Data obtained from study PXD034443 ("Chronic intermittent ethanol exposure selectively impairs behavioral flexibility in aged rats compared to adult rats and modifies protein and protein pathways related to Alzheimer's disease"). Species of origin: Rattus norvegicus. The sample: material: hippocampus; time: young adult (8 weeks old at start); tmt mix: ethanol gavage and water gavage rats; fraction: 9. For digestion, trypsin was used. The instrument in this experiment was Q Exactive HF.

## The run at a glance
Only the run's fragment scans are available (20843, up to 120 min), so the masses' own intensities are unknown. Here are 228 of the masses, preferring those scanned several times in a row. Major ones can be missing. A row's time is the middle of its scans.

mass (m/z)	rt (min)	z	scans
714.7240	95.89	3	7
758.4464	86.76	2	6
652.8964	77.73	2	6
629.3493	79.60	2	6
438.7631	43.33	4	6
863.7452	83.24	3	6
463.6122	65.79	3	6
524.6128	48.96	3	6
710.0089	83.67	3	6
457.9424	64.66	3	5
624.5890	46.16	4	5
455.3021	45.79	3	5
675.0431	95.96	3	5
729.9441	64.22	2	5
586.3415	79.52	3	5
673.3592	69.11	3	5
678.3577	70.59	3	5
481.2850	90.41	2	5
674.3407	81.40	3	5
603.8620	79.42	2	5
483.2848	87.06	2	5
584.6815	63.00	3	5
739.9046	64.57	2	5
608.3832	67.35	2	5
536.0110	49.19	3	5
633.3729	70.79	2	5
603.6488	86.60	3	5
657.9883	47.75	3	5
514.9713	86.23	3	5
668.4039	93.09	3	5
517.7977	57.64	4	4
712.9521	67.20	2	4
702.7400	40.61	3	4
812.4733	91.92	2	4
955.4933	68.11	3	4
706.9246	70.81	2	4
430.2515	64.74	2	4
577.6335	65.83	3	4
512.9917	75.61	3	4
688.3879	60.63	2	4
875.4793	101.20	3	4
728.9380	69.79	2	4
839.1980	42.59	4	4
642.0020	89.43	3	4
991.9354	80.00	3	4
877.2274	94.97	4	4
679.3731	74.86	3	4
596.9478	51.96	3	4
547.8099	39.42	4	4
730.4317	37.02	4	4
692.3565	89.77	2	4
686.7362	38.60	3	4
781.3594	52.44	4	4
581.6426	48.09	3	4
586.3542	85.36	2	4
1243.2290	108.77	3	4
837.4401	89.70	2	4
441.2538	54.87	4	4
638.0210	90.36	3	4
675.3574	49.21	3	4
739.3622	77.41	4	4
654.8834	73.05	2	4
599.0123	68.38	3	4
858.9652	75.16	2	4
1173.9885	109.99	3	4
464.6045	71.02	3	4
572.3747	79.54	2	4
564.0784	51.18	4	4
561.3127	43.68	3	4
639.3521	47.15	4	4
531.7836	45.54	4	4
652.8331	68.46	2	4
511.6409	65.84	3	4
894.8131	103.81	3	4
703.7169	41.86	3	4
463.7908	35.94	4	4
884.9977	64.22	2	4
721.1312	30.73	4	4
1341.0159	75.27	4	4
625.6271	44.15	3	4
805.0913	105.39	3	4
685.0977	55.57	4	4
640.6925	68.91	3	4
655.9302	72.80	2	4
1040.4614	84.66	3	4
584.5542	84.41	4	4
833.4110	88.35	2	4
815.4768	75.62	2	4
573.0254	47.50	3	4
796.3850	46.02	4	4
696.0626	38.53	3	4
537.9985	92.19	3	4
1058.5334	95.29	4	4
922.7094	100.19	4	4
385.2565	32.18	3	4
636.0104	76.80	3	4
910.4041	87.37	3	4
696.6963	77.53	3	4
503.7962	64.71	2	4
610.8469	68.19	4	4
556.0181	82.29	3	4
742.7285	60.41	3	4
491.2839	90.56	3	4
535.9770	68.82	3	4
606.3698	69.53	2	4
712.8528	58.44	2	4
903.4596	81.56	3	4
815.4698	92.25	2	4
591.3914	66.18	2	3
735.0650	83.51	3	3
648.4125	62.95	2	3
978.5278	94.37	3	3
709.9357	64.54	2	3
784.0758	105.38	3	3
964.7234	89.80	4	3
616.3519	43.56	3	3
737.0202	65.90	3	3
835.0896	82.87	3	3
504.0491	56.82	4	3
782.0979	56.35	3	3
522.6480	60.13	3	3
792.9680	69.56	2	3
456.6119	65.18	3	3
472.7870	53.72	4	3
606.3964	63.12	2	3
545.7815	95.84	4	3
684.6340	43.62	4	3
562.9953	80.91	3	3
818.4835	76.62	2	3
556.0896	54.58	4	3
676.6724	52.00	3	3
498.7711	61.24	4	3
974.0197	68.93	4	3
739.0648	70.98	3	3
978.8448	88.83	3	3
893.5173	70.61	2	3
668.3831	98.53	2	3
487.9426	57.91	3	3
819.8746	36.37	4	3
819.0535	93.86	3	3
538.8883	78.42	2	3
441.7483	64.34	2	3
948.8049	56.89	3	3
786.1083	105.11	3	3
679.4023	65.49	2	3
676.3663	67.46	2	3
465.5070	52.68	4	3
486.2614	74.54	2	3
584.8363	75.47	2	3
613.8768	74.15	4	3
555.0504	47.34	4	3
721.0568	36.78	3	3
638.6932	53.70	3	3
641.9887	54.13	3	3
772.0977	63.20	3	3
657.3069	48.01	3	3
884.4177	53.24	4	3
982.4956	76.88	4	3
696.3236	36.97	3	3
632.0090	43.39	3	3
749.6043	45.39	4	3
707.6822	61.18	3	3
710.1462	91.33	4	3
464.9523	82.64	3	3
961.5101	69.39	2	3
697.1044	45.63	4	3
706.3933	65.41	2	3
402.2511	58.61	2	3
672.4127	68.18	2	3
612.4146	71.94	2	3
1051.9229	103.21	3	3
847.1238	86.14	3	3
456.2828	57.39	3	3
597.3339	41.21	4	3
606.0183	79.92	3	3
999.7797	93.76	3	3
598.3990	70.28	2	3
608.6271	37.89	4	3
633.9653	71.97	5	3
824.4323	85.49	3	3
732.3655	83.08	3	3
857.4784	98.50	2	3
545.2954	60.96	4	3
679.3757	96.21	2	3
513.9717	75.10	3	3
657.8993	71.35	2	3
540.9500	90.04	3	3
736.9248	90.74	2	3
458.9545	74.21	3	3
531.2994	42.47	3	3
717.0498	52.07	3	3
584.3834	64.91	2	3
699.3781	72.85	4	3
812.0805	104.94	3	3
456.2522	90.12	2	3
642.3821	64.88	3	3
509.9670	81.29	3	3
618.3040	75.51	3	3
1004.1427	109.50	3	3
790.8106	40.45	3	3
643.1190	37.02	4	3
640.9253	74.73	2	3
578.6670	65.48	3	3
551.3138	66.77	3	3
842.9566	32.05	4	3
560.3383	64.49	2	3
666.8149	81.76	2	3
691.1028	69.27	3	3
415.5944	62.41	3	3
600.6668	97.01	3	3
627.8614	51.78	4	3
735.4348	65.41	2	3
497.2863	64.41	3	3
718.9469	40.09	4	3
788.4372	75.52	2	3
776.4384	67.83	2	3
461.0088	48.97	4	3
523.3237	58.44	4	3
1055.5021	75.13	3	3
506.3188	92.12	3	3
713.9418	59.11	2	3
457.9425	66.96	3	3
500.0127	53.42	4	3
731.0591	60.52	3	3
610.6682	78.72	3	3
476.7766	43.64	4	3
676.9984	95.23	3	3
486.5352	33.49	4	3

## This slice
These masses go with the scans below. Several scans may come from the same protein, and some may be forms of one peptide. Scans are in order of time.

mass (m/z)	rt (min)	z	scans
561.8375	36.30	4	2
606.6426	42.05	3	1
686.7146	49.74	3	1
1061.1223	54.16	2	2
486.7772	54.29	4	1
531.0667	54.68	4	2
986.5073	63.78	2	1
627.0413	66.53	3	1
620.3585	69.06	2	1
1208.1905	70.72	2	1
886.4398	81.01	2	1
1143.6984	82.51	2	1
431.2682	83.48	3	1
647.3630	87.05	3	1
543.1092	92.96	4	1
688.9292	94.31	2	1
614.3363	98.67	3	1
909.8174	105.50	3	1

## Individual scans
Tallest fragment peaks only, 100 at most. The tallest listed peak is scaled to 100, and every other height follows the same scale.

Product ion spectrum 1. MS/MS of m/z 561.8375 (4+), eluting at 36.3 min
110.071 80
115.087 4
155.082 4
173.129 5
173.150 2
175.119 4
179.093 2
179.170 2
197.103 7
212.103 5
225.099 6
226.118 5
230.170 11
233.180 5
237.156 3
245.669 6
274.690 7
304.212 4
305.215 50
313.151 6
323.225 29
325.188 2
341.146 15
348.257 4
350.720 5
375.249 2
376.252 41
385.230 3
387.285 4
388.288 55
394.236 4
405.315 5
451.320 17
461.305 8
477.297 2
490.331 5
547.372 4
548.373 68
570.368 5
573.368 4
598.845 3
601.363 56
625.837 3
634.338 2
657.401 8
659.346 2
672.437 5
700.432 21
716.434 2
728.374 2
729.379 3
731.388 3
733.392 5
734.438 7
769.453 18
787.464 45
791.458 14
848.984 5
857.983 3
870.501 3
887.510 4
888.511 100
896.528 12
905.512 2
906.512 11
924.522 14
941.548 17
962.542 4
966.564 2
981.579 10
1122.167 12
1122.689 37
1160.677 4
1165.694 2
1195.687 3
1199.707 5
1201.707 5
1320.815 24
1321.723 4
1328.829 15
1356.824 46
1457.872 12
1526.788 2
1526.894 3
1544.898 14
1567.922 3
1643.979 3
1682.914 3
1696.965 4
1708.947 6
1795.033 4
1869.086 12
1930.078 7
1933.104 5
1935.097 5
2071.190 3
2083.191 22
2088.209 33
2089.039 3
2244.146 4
Candidate: [+304.2071]-APQVSHK[+304.2071]PGGEPK[+304.2071] - near certain, 99%
Interpreted peaks: 888.511 y6, 110.071 imm(H), 548.373 y2, 601.363 b3, 305.215 intact tag, 1356.824 b7, 787.464 b5, 376.252 b1, 1320.815 y7, 700.432 b4, 769.453 b5-H2O, 451.320 y1, 341.146 internal-PGGE, 1328.829 a7, 924.522 b6, 1544.898 y9, 791.458 y5, 896.528 a6, 1457.872 y8, 1869.086 y12, 906.512 b6-H2O, 981.579 internal-PQVSHK[+304.2071], 657.401 internal-SHK[+304.2071], 734.438 y4, 274.690 y2 2+, 197.103 internal-SH-CO, 225.099 internal-SH, 672.437 a4, 226.118 internal-PQ, 212.103 internal-PGG, 570.368 internal-HK[+304.2071], 848.984 b11 2+, 573.368 a3, 348.257 a1, 155.082 internal-PG, 1696.965 b11, 870.501 y6-H2O, 1526.894 y9-H2O, 1643.979 y10, 1567.922 b10, 325.188 internal-PQV

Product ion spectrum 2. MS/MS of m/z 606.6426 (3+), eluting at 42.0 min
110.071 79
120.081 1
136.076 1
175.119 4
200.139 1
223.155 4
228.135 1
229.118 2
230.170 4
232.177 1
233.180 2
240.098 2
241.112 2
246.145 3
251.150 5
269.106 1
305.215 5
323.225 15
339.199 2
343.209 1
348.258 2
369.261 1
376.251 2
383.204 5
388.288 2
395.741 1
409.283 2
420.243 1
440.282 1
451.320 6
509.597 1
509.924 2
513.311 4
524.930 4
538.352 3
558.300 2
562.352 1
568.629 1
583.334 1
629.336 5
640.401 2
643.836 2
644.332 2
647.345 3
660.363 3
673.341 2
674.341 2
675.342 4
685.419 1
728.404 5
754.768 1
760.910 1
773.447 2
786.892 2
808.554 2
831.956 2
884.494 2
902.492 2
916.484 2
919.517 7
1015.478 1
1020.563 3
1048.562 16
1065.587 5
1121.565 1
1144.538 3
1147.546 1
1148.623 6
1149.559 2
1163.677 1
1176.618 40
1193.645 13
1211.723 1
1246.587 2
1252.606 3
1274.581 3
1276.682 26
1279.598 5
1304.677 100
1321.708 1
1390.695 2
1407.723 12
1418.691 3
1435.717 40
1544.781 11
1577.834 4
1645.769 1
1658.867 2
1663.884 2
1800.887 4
Candidate: [+304.2071]-RSELEEQQMHLN - near certain, 99%
Interpreted peaks: 1304.677 b8, 110.071 imm(H), 1435.717 b9, 1176.618 b7, 1276.682 a8, 1048.562 b6, 1407.723 a9, 919.517 b5, 1148.623 a7, 251.150 internal-HL, 383.204 y3, 305.215 intact tag, 223.155 internal-HL-CO, 1418.691 b9-NH3, 246.145 y2, 1020.563 a6, 660.363 b3-NH3, 241.112 internal-MH-CO, 229.118 y2-NH3, 644.332 b8-NH3 2+, 786.892 b10 2+, 339.199 b3 2+, 773.447 b4-NH3, 643.836 b8-H2O 2+, 902.492 b5-NH3, 269.106 internal-MH, 395.741 b4 2+, 228.135 y2-H2O

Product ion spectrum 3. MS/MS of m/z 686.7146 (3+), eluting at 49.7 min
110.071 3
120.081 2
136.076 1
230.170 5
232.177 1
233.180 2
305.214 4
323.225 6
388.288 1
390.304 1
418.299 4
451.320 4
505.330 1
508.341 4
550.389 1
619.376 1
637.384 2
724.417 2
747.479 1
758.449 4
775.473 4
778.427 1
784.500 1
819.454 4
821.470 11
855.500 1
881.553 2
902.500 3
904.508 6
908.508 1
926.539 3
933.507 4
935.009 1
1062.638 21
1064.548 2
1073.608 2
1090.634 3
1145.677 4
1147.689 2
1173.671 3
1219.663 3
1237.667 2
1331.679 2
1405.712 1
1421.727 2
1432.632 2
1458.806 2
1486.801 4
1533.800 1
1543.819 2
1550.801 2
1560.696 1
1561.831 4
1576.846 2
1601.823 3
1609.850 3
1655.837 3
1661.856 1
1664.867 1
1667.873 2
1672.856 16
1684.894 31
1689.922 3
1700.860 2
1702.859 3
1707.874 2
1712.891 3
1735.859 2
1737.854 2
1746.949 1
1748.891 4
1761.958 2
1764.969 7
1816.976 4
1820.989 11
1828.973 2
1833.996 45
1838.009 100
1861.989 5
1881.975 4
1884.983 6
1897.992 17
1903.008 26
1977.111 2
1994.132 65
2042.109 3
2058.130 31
Candidate: [+304.2071]-ISNRPAFM[+15.9949]PSEGK[+304.2071] - very likely, 90%
Interpreted peaks: 2058.130 parent, 1062.638 a7, 821.470 y5, 904.508 y6-CH4SO, 508.341 y2, 418.299 b1, 1486.801 b11-CH4SO, 758.449 b4-NH3, 305.214 intact tag, 451.320 y1, 775.473 b4, 926.539 b6-NH3, 1173.671 b8-CH4SO, 1090.634 b7, 1219.663 b8-H2O, 1576.846 y12-CH4SO, 120.081 imm(F), 637.384 y3, 724.417 y4, 1073.608 b7-NH3, 1237.667 b8, 1543.819 b12-CH4SO, 1550.801 b11, 747.479 a4, 390.304 a1, 855.500 b5-NH3, 619.376 b3, 505.330 b2

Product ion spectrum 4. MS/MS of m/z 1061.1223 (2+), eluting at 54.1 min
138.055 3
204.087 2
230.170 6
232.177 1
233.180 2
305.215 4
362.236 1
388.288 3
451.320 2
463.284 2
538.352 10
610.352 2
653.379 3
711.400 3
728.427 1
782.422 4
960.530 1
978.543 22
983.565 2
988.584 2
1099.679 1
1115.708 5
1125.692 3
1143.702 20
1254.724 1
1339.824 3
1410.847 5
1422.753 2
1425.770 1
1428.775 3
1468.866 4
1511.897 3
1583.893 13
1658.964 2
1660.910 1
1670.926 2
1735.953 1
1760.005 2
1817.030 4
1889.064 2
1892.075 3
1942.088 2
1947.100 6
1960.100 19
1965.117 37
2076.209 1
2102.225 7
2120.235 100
Candidate: [+304.2071]-GTFTK[+304.2071]PVEDSK[+304.2071] - near certain, 99%
Interpreted peaks: 978.543 y6, 1143.702 b5, 1583.893 b9, 538.352 y2, 1115.708 a5, 1410.847 y7, 305.215 intact tag, 782.422 y4, 1468.866 b8, 1125.692 b5-H2O, 1339.824 b7, 711.400 b4, 653.379 y3, 1511.897 y8, 610.352 b3, 451.320 y1, 1658.964 y9, 463.284 b2, 1760.005 y10, 1670.926 b10, 362.236 b1, 960.530 y6-H2O

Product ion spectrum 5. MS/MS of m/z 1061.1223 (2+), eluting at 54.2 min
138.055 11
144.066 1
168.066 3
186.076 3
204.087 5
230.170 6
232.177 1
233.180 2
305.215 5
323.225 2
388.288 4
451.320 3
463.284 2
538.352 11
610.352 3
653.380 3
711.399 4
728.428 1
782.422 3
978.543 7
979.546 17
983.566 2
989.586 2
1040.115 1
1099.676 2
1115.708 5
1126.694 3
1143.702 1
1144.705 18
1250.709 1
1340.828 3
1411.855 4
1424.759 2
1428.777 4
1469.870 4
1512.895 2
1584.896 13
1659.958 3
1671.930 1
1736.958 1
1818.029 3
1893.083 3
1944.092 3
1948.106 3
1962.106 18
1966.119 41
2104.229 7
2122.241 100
The same precursor as scan 4 and at about the same time. Recurring here: that scan's b3, b4, b5, y1, y2, y3, y4 and y6.
Candidate: [+304.2071]-GTFTK[+304.2071]PVEDSK[+304.2071] - very likely, 90%
Interpreted peaks: 538.352 y2, 978.543 y6, 305.215 intact tag, 1115.708 a5, 711.399 b4, 782.422 y4, 653.380 y3, 451.320 y1, 610.352 b3, 463.284 b2, 1143.702 b5

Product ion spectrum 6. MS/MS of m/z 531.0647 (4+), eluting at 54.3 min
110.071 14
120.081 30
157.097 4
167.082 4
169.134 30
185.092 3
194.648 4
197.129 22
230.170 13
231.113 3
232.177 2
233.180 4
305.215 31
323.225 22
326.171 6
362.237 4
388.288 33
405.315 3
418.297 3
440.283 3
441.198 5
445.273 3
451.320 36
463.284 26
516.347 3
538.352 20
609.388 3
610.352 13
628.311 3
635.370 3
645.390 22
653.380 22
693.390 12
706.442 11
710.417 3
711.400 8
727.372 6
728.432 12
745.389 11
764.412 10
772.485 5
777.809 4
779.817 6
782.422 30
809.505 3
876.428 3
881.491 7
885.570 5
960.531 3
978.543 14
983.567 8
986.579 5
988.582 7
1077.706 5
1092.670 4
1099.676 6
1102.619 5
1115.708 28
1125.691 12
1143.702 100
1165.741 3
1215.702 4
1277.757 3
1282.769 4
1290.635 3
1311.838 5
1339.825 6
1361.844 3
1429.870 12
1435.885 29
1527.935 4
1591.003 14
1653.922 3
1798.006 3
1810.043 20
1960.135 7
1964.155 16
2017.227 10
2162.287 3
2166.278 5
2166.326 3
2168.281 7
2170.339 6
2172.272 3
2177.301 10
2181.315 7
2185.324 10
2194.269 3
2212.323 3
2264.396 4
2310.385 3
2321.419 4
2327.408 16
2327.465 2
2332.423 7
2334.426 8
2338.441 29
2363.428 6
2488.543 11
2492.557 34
Same neutral mass as scan 4, in a different charge state and at about the same time. Shared peaks include scan 4's b4, b5, b7, y1, y2, y3, y4 and y6.
Candidate: [+304.2071]-GTFTK[+304.2071]PVEDSK[+304.2071] - near certain, 99%
Interpreted peaks: 1143.702 b5, 451.320 y1, 305.215 intact tag, 782.422 y4, 120.081 imm(F), 1115.708 a5, 463.284 b2, 653.380 y3, 538.352 y2, 978.543 y6, 610.352 b3, 693.390 b4-H2O, 1125.691 b5-H2O, 764.412 y4-H2O, 711.400 b4, 881.491 y5, 326.171 internal-PVE, 1339.825 b7, 441.198 internal-PVED, 362.237 b1, 960.531 y6-H2O, 445.273 b2-H2O, 635.370 y3-H2O

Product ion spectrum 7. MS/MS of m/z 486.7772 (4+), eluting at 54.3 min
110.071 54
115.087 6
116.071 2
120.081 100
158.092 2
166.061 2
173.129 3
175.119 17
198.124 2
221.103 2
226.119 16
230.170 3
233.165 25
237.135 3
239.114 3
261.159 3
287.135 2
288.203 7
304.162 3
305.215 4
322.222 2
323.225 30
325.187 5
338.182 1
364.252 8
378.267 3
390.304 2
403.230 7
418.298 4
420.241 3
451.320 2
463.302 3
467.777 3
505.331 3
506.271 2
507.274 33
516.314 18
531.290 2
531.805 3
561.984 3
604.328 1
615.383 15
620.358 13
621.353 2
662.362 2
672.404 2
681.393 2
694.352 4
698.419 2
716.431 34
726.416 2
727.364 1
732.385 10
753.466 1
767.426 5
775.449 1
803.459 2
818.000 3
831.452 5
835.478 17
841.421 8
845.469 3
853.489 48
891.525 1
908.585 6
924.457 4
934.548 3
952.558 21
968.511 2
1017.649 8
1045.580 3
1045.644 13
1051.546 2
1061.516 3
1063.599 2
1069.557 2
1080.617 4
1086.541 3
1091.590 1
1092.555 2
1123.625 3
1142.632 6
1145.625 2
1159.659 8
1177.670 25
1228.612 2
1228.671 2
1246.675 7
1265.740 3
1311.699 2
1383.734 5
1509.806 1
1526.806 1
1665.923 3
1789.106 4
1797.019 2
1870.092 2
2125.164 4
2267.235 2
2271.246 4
Candidate: [+304.2071]-FLSDPQVHTVLVER - very likely, 95%
Interpreted peaks: 120.081 imm(F), 110.071 imm(H), 853.489 y7, 716.431 y6, 1177.670 y10, 952.558 y8, 516.314 y4, 175.119 y1, 835.478 y7-H2O, 226.119 internal-PQ, 615.383 y5, 1159.659 y10-H2O, 403.230 y3, 767.426 b4, 325.187 internal-PQV, 305.215 intact tag, 1080.617 y9, 531.805 y9-H2O 2+, 934.548 y8-H2O, 237.135 internal-VH, 304.162 y2, 239.114 internal-HT, 467.777 y8-H2O 2+, 198.124 internal-PQ-CO, 158.092 y1-NH3, 1063.599 y9-NH3, 221.103 internal-HT-H2O, 287.135 y2-NH3, 1228.671 b8, 662.362 internal-PQVHTV, 698.419 y6-H2O, 1311.699 b9-H2O, 338.182 internal-VHT

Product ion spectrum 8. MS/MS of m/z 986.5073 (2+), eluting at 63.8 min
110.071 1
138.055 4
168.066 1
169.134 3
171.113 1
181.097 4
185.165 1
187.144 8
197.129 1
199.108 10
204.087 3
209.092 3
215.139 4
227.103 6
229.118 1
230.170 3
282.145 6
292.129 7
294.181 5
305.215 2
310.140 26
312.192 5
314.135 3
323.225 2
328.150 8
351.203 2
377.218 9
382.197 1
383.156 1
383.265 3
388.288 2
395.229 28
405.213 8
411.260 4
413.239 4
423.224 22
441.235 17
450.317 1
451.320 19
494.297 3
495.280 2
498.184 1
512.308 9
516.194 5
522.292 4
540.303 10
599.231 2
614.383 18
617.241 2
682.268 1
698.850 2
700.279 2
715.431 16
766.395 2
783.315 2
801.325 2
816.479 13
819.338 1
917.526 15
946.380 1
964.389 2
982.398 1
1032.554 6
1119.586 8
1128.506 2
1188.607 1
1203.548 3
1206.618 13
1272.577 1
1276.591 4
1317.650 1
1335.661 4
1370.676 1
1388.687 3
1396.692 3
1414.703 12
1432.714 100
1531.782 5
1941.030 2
Candidate: EPTLVPESSDTTTYK[+304.2071] - near certain, 99%
Interpreted peaks: 1432.714 y10, 310.140 b3-H2O, 423.224 b4-H2O, 451.320 y1, 614.383 y2, 441.235 b4, 715.431 y3, 917.526 y5, 816.479 y4, 1206.618 y8, 1414.703 y10-H2O, 540.303 b5, 199.108 a2, 512.308 a5, 187.144 internal-TL-CO, 328.150 b3, 1119.586 y7, 1032.554 y6, 227.103 b2, 1531.782 y11, 312.192 internal-PTL, 294.181 internal-PTL-H2O, 516.194 internal-PESSD, 1335.661 y9, 411.260 internal-PTLV, 413.239 a4, 215.139 internal-TL, 522.292 b5-H2O, 209.092 b2-H2O, 314.135 internal-PES, 169.134 internal-VP-CO, 305.215 intact tag, 617.241 internal-PESSDT, 766.395 b7, 1188.607 y8-H2O, 1317.650 y9-H2O, 197.129 internal-VP

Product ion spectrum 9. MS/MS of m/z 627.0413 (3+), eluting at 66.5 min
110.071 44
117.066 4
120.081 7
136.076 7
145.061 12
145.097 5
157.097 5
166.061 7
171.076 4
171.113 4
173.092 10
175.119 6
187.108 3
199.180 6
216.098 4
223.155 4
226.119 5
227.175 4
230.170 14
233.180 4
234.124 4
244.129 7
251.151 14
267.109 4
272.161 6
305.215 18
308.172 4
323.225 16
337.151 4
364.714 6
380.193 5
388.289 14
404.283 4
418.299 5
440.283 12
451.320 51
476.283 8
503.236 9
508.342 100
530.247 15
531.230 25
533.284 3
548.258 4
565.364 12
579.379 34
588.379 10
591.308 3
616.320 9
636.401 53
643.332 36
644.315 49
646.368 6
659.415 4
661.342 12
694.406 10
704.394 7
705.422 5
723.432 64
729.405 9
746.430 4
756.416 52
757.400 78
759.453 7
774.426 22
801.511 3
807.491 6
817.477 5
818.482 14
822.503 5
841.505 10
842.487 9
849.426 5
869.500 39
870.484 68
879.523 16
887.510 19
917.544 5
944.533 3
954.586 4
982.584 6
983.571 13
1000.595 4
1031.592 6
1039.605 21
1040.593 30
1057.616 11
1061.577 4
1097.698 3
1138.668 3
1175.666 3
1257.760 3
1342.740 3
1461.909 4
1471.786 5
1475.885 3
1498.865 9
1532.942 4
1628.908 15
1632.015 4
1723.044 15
Candidate: QPQGHLLLIGVSGAGK[+304.2071] - near certain, 99%
Interpreted peaks: 508.342 y2, 757.400 b7-NH3, 870.484 b8-NH3, 723.432 y5, 636.401 y4, 756.416 b7-H2O, 451.320 y1, 644.315 b6-NH3, 110.071 imm(H), 869.500 b8-H2O, 643.332 b6-H2O, 579.379 y3, 1040.593 b10-NH3, 531.230 b5-NH3, 774.426 b7, 1039.605 b10-H2O, 887.510 b8, 305.215 intact tag, 879.523 y7, 530.247 b5-H2O, 251.151 internal-HL, 983.571 b9-NH3, 661.342 b6, 145.061 internal-SG, 1057.616 b10, 244.129 internal-GVS, 982.584 b9-H2O, 646.368 internal-PQGHLL, 199.180 internal-LL-CO, 705.422 y5-H2O, 157.097 internal-GV, 226.119 b2, 822.503 y6, 746.430 a7, 171.113 internal-IG, 227.175 internal-LL, 117.066 internal-SG-CO, 216.098 internal-SGA, 548.258 b5, 1000.595 b9, 223.155 internal-HL-CO, 308.172 internal-GHL, 337.151 b3-NH3, 187.108 internal-VS, 533.284 internal-PQGHL, 1138.668 b11-H2O

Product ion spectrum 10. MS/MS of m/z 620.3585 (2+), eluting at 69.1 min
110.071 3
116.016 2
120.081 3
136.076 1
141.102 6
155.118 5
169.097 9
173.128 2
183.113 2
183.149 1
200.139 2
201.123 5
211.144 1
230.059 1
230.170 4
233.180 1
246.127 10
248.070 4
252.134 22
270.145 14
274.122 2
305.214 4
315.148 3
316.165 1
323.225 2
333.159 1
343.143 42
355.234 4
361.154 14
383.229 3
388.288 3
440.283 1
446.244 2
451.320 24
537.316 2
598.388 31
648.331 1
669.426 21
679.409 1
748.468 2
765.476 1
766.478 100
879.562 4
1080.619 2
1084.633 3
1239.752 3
Candidate: LSC[+57.0215]LPAFK[+304.2071] - near certain, 99%
Interpreted peaks: 766.478 y4, 343.143 b3-H2O, 598.388 y2, 451.320 y1, 669.426 y3, 361.154 b3, 246.127 internal-C[+57.0215]L-CO, 169.097 internal-PA, 141.102 internal-PA-CO, 201.123 b2, 248.070 internal-SC[+57.0215], 879.562 y5, 305.214 intact tag, 120.081 imm(F), 274.122 internal-C[+57.0215]L, 173.128 a2, 183.113 b2-H2O, 748.468 y4-H2O, 316.165 internal-PAF, 440.283 y5 2+, 230.059 internal-SC[+57.0215]-H2O, 211.144 internal-LP, 333.159 a3, 183.149 internal-LP-CO

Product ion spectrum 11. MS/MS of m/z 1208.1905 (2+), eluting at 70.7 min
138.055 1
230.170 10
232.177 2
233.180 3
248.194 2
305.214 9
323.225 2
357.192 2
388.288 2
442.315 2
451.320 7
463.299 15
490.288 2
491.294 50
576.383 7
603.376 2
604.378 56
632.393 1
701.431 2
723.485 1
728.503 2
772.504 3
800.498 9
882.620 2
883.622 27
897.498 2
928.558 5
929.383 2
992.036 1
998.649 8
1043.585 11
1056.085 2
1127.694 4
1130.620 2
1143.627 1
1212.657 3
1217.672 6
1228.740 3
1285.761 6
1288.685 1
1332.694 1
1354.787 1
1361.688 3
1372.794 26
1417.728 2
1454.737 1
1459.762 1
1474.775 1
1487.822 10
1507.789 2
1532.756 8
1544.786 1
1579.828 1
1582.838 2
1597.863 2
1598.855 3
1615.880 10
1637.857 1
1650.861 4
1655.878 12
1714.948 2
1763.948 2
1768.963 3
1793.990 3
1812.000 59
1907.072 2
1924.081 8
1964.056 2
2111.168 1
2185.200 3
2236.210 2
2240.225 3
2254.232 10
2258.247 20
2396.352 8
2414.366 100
Candidate: [+304.2071]-WLPVQDSGTEDK[+304.2071]K[+304.2071] - near certain, 99%
Interpreted peaks: 1812.000 y11, 604.378 b2, 491.294 b1, 883.622 y2, 1372.794 y7, 463.299 a1, 1043.585 b6, 1487.822 y8, 1615.880 y9, 305.214 intact tag, 800.498 b4, 1532.756 b11, 998.649 y3, 576.383 a2, 451.320 y1, 1285.761 y6, 928.558 b5, 1127.694 y4, 772.504 a4, 1228.740 y5, 1598.855 y9-NH3, 1793.990 y11-H2O, 1907.072 y12-H2O, 701.431 b3, 1130.620 b7, 1597.863 y9-H2O, 1417.728 b10, 1714.948 y10, 897.498 y11-H2O 2+, 1354.787 y7-H2O, 1288.685 b9

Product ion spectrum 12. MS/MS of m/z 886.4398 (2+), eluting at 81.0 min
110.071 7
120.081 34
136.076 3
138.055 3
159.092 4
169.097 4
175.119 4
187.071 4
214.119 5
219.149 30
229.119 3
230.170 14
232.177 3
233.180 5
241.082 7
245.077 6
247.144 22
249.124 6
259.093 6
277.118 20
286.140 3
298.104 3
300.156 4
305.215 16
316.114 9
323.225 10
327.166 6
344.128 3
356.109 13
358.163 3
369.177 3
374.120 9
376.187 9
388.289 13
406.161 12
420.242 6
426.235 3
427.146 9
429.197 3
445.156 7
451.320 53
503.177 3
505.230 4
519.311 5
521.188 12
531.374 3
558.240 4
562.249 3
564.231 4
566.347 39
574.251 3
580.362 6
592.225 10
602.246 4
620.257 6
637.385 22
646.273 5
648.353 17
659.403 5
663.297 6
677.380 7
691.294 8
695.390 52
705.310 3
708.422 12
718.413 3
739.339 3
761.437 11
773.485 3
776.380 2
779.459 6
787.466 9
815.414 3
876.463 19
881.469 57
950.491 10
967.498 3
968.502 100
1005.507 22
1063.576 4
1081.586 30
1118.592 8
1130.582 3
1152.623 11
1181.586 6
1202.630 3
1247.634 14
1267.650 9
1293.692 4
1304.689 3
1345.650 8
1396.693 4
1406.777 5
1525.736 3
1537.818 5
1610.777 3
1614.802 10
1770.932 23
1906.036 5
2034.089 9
Candidate: VFEEDALSWEDK[+304.2071] - near certain, 99%
Interpreted peaks: 968.502 y5, 881.469 y4, 451.320 y1, 695.390 y3, 566.347 y2, 120.081 imm(F), 219.149 a2, 1081.586 y6, 247.144 b2, 277.118 internal-FE, 305.215 intact tag, 356.109 internal-EED-H2O, 521.188 internal-FEED, 406.161 internal-FEE, 1152.623 y7, 950.491 y5-H2O, 374.120 internal-EED, 316.114 internal-EDA, 1267.650 y8, 376.187 b3, 691.294 b6, 677.380 y3-H2O, 445.156 internal-EEDA, 241.082 internal-EE-H2O, 663.297 a6, 245.077 internal-ED, 249.124 internal-FE-CO, 259.093 internal-EE, 620.257 b5, 300.156 internal-DAL, 159.092 imm(W), 602.246 b5-H2O, 505.230 b4, 187.071 internal-DA, 1063.576 y6-H2O, 1396.693 y9, 429.197 internal-EDAL, 298.104 internal-EDA-H2O, 1525.736 y10

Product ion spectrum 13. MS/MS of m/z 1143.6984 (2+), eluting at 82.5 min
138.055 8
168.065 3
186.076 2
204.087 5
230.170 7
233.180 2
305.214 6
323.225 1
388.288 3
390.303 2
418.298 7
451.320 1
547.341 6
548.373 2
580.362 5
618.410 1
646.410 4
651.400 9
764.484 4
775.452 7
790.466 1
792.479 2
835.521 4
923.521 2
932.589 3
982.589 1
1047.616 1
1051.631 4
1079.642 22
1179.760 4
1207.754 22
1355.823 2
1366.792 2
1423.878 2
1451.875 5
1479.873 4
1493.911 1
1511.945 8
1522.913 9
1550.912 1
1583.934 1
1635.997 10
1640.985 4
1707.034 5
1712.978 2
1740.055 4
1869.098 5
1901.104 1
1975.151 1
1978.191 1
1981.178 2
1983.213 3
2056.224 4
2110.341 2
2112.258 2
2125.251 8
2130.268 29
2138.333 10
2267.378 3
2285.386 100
Candidate: [+304.2071]-IEVEK[+304.2071]PFAIAK[+304.2071]E - near certain, 99%
Interpreted peaks: 1079.642 y7, 1207.754 b5, 1635.997 b9, 1522.913 b8, 651.400 y3, 1511.945 y8, 775.452 b4, 418.298 b1, 305.214 intact tag, 547.341 b2, 580.362 y2, 1451.875 b7, 1707.034 b10, 1869.098 y11, 1179.760 a5, 646.410 b3, 764.484 y4, 1740.055 y10, 835.521 y5, 1640.985 y9, 932.589 internal-PFAIAK[+304.2071], 390.303 a1, 1423.878 a7, 982.589 y6, 618.410 a3, 790.466 internal-EVEK[+304.2071]

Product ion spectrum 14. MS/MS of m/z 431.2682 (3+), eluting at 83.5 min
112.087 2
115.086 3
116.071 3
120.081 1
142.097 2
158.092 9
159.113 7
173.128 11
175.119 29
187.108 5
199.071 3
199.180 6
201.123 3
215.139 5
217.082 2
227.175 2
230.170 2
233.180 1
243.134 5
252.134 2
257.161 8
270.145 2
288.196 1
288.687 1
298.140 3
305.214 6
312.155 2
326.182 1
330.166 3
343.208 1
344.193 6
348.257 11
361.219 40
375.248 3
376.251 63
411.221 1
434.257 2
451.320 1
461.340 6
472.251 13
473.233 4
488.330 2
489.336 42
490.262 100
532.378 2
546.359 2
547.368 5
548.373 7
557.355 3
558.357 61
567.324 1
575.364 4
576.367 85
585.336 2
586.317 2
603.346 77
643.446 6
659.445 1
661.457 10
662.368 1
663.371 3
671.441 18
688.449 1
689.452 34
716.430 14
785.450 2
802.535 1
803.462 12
Candidate: [+304.2071]-AISLIESVR - near certain, 99%
Interpreted peaks: 490.262 y4, 576.367 b3, 603.346 y5, 376.251 b1, 558.357 b3-H2O, 489.336 b2, 361.219 y3, 689.452 b4, 175.119 y1, 671.441 b4-H2O, 716.430 y6, 472.251 y4-H2O, 803.462 y7, 348.257 a1, 173.128 internal-IS-CO, 661.457 a4, 158.092 y1-NH3, 257.161 y2-NH3, 159.113 internal-SV-CO, 548.373 a3, 461.340 a2, 305.214 intact tag, 344.193 y3-NH3, 199.180 internal-LI-CO, 215.139 internal-IE-CO, 243.134 internal-IE, 187.108 internal-SV, 473.233 y4-NH3, 201.123 internal-IS, 199.071 internal-ES-H2O, 330.166 internal-IES, 586.317 y5-NH3, 217.082 internal-ES, 585.336 y5-H2O, 785.450 y7-H2O, 312.155 internal-IES-H2O, 112.087 imm(R-NH3), 227.175 internal-LI, 802.535 b5, 343.208 y3-H2O

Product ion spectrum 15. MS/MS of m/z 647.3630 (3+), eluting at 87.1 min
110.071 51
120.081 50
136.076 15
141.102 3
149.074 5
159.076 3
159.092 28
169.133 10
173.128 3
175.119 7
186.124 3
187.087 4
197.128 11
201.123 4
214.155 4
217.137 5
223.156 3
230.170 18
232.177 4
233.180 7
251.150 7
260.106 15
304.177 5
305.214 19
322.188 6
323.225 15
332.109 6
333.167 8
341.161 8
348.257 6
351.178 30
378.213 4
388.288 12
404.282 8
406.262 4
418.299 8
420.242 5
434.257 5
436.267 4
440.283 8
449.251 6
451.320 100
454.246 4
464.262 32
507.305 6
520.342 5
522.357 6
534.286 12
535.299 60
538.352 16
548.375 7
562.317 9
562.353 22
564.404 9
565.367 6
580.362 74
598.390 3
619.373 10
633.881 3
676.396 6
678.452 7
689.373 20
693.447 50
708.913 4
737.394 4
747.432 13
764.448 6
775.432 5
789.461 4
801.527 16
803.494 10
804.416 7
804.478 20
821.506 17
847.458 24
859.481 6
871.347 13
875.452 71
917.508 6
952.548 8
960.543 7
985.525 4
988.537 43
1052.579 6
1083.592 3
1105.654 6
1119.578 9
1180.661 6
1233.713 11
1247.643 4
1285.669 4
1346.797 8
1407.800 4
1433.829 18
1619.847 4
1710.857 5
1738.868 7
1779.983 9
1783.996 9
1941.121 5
Candidate: NVHLAPGWLMQLEK[+304.2071] - near certain, 99%
Interpreted peaks: 451.320 y1, 580.362 y2, 875.452 b8, 535.299 b5, 110.071 imm(H), 693.447 y3, 988.537 b9, 464.262 b4, 351.178 b3, 159.092 imm(W), 847.458 a8, 562.353 y2-H2O, 689.373 b7, 804.478 y4-NH3, 305.214 intact tag, 821.506 y4, 260.106 internal-MQ, 803.494 y4-H2O, 1119.578 b10, 341.161 internal-PGW, 333.167 b3-H2O, 952.548 y5, 251.150 internal-HL, 960.543 a9, 507.305 a5, 322.188 internal-HLA, 1247.643 b11, 454.246 internal-PGWL, 436.267 a4, 186.124 a2, 223.156 internal-HL-CO

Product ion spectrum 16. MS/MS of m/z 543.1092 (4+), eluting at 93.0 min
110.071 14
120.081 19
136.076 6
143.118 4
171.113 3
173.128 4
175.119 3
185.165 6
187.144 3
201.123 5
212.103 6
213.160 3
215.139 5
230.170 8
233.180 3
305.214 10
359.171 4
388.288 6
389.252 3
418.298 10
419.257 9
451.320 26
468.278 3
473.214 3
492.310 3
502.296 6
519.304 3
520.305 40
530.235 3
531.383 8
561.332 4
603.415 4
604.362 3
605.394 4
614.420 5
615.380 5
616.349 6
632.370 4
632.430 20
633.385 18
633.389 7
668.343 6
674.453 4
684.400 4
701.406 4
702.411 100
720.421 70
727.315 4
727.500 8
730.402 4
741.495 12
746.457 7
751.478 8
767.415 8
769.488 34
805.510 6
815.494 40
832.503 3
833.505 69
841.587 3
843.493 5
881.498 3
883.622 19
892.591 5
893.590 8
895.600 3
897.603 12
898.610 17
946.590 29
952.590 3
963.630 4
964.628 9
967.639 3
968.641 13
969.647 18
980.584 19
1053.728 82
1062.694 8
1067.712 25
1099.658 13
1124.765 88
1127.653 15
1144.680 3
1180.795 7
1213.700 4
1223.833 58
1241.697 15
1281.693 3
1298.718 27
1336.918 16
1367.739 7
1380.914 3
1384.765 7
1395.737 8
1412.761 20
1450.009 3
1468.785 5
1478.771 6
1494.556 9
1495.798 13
Candidate: [+304.2071]-NTISLLVAGLK[+304.2071]K[+304.2071] - near certain, 99%
Interpreted peaks: 702.411 b4-H2O, 1124.765 y5, 1053.728 y4, 720.421 b4, 833.505 b5, 1223.833 y6, 815.494 b5-H2O, 520.305 b2, 946.590 b6, 451.320 y1, 883.622 y2, 1336.918 y7, 1099.658 b8-NH3, 305.214 intact tag, 419.257 b1, 633.389 b3, 502.296 b2-H2O, 805.510 a5, 185.165 internal-LV-CO, 615.380 b3-H2O, 201.123 internal-IS, 215.139 internal-TI, 143.118 internal-VA-CO, 603.415 internal-GLK[+304.2071], 605.394 a3, 173.128 internal-IS-CO, 674.453 internal-AGLK[+304.2071], 213.160 internal-LV, 187.144 internal-TI-CO, 171.113 internal-VA, 492.310 a2, 1450.009 y8

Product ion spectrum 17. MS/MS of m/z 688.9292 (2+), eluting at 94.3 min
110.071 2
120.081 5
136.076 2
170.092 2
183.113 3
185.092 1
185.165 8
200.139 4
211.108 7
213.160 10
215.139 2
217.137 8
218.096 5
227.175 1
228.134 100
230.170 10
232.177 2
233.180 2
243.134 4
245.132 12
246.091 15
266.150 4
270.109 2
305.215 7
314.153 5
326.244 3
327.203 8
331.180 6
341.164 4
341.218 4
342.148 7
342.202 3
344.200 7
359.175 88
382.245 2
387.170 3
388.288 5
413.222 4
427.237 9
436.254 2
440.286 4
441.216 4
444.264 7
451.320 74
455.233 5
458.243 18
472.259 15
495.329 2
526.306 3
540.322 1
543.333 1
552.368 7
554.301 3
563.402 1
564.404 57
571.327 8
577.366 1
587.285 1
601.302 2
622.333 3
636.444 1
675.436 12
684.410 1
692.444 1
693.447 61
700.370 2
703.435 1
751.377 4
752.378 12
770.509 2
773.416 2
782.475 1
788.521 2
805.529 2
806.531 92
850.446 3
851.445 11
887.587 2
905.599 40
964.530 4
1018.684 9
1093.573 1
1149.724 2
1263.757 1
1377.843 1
Candidate: INMLVIELK[+304.2071] - near certain, 99%
Interpreted peaks: 228.134 b2, 806.531 y4, 359.175 b3, 451.320 y1, 693.447 y3, 564.404 y2, 905.599 y5, 458.243 internal-NMLV, 472.259 b4, 246.091 internal-NM, 675.436 y3-H2O, 245.132 internal-ML, 213.160 internal-LV, 1018.684 y6, 217.137 internal-ML-CO, 185.165 internal-LV-CO, 571.327 b5, 342.148 b3-NH3, 344.200 internal-MLV, 444.264 a4, 211.108 b2-NH3, 305.215 intact tag, 331.180 a3, 455.233 b4-NH3, 218.096 internal-NM-CO, 243.134 internal-IE, 200.139 a2, 341.164 b3-H2O, 554.301 b5-NH3, 342.202 internal-VIE, 326.244 internal-LVI, 215.139 internal-IE-CO, 1149.724 y7, 887.587 y5-H2O, 788.521 y4-H2O, 543.333 a5, 1263.757 y8, 684.410 b6

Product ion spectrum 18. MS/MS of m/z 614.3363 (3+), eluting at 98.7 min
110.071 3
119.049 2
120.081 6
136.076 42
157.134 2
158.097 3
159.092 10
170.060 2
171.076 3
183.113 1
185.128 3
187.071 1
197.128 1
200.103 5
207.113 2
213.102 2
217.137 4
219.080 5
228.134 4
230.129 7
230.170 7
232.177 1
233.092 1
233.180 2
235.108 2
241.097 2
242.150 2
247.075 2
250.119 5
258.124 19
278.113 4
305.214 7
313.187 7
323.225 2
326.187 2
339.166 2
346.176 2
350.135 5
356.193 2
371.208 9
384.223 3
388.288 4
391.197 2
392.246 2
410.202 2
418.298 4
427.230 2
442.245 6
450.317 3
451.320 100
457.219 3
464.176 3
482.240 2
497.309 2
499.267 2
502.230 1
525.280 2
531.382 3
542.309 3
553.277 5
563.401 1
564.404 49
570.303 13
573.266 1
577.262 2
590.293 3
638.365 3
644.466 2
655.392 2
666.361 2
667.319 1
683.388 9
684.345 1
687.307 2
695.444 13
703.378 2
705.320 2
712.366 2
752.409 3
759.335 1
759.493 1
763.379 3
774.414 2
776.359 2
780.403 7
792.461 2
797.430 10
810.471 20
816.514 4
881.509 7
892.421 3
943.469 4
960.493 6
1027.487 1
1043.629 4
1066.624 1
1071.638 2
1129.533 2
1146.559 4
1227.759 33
Candidate: WAIAQLNYADMLK[+304.2071] - near certain, 99%
Interpreted peaks: 451.320 y1, 564.404 y2, 136.076 imm(Y), 810.471 y4, 258.124 b2, 695.444 y3, 570.303 b5, 797.430 b7, 159.092 imm(W), 371.208 b3, 683.388 b6, 780.403 b7-NH3, 313.187 internal-IAQ, 305.214 intact tag, 881.509 y5, 230.129 a2, 960.493 b8, 442.245 b4, 350.135 internal-YAD, 200.103 internal-AQ, 250.119 internal-NY-CO, 219.080 internal-DM-CO, 553.277 b5-NH3, 228.134 internal-LN, 1146.559 b10, 278.113 internal-NY, 943.469 b8-NH3, 185.128 internal-AI, 384.223 internal-AIAQ, 542.309 a5, 464.176 internal-NYAD, 356.193 internal-QLN, 666.361 b6-NH3, 235.108 internal-YA, 207.113 internal-YA-CO, 427.230 internal-AQLN, 247.075 internal-DM, 655.392 a6, 157.134 internal-AI-CO, 391.197 internal-LNY, 242.150 internal-QL, 792.461 y4-H2O, 1129.533 b10-NH3, 187.071 internal-AD

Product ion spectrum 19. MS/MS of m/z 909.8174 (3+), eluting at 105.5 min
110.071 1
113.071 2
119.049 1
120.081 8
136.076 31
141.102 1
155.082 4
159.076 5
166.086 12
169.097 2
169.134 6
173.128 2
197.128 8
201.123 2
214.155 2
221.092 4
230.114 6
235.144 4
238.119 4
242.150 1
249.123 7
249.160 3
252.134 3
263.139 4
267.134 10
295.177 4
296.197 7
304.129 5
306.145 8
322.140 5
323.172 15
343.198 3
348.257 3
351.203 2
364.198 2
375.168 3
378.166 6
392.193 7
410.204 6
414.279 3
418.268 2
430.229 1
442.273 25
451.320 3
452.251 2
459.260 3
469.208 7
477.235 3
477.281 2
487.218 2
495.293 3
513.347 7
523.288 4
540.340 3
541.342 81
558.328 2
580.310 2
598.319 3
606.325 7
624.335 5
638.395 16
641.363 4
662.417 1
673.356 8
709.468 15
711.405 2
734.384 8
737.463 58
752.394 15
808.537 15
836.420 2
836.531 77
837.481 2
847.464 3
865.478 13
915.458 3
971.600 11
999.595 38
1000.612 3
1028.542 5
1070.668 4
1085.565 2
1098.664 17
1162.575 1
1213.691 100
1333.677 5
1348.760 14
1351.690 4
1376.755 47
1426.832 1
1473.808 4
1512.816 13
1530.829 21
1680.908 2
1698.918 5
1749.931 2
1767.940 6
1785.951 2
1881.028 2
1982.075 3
Candidate: [+304.2071]-HVPVVYVDYPGPASLTQIYGTF - near certain, 99%
Interpreted peaks: 1213.691 b8, 541.342 b2, 836.531 b5, 737.463 b4, 1376.755 b9, 999.595 b6, 136.076 imm(Y), 442.273 b1, 1530.829 b11, 1098.664 b7, 638.395 b3, 323.172 internal-PGPA, 808.537 a5, 709.468 a4, 1348.760 a9, 1512.816 b11-H2O, 166.086 y1, 971.600 a6, 267.134 y2, 673.356 internal-PVVYVD, 120.081 imm(F), 306.145 y3-H2O, 197.128 internal-VP, 469.208 y4-H2O, 296.197 internal-VPV, 249.123 y2-H2O, 513.347 a2, 410.204 internal-PGPAS, 230.114 internal-TQ, 1767.940 b14-H2O, 169.134 internal-VP-CO, 378.166 internal-YVD, 322.140 internal-YGT, 159.076 internal-AS, 1698.918 b13, 304.129 internal-YGT-H2O, 1333.677 y13-H2O, 155.082 internal-PG, 263.139 internal-VY, 221.092 internal-YG, 1351.690 y13, 235.144 internal-VY-CO, 1473.808 b10, 523.288 internal-PGPASL, 1070.668 a7, 598.319 internal-PASLTQ, 414.279 a1, 343.198 internal-LTQ, 459.260 internal-PVVY, 252.134 internal-PGP, 1982.075 b16-H2O, 477.235 internal-VYVD, 1785.951 b14, 487.218 y4, 169.097 internal-PA, 214.155 internal-QI-CO, 1680.908 b13-H2O, 1881.028 b15-H2O, 173.128 internal-SL-CO, 201.123 internal-SL, 558.328 internal-PVVYV, 242.150 internal-QI, 141.102 internal-PA-CO, 110.071 imm(H), 430.229 internal-SLTQ

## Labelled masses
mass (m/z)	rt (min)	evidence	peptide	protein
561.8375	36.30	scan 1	[+304.2071]-APQVSHK[+304.2071]PGGEPK[+304.2071]	Dync1h1
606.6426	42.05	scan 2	[+304.2071]-RSELEEQQMHLN	Dync1h1
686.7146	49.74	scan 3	[+304.2071]-ISNRPAFM[+15.9949]PSEGK[+304.2071]	Actn2
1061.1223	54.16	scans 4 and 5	[+304.2071]-GTFTK[+304.2071]PVEDSK[+304.2071]	Ndufv3
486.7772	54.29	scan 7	[+304.2071]-FLSDPQVHTVLVER	Dync1h1
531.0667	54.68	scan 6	[+304.2071]-GTFTK[+304.2071]PVEDSK[+304.2071]	Ndufv3
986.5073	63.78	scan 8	EPTLVPESSDTTTYK[+304.2071]	Ndufv3
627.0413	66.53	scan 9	QPQGHLLLIGVSGAGK[+304.2071]	Dync1h1
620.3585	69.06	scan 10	LSC[+57.0215]LPAFK[+304.2071]	Dync1h1
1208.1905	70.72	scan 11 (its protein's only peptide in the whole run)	[+304.2071]-WLPVQDSGTEDK[+304.2071]K[+304.2071]	Spcs1 (rests on one peptide)
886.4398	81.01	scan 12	VFEEDALSWEDK[+304.2071]	Dync1h1
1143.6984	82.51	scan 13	[+304.2071]-IEVEK[+304.2071]PFAIAK[+304.2071]E	Ppib
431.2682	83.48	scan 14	[+304.2071]-AISLIESVR	Dync1h1
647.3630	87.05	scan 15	NVHLAPGWLMQLEK[+304.2071]	Dync1h1
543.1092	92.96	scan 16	[+304.2071]-NTISLLVAGLK[+304.2071]K[+304.2071]	Dync1h1
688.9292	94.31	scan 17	INMLVIELK[+304.2071]	Dync1h1
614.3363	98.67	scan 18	WAIAQLNYADMLK[+304.2071]	Dync1h1
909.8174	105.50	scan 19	[+304.2071]-HVPVVYVDYPGPASLTQIYGTF	Dync1h1

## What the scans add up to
- Scans 1, 2, 7, 9, 10, 12, 14, 15, 16, 17, 18 and 19: 12 peptides of Cytoplasmic dynein 1 heavy chain 1 (Dync1h1, P38650). These scans cover residues 66-79, 776-784, 797-808, 940-952, 1394-1402, 1513-1524, 2728-2749, 2926-2941, 3189-3200, 3393-3405, 3936-3943 and 4096-4109 of its 4644 residues.
- Scans 4, 5, 6 and 8: 2 peptides of NADH:ubiquinone oxidoreductase subunit V3 (Ndufv3, G3V644). These scans cover residues 221-231 and 408-422 of its 458 residues.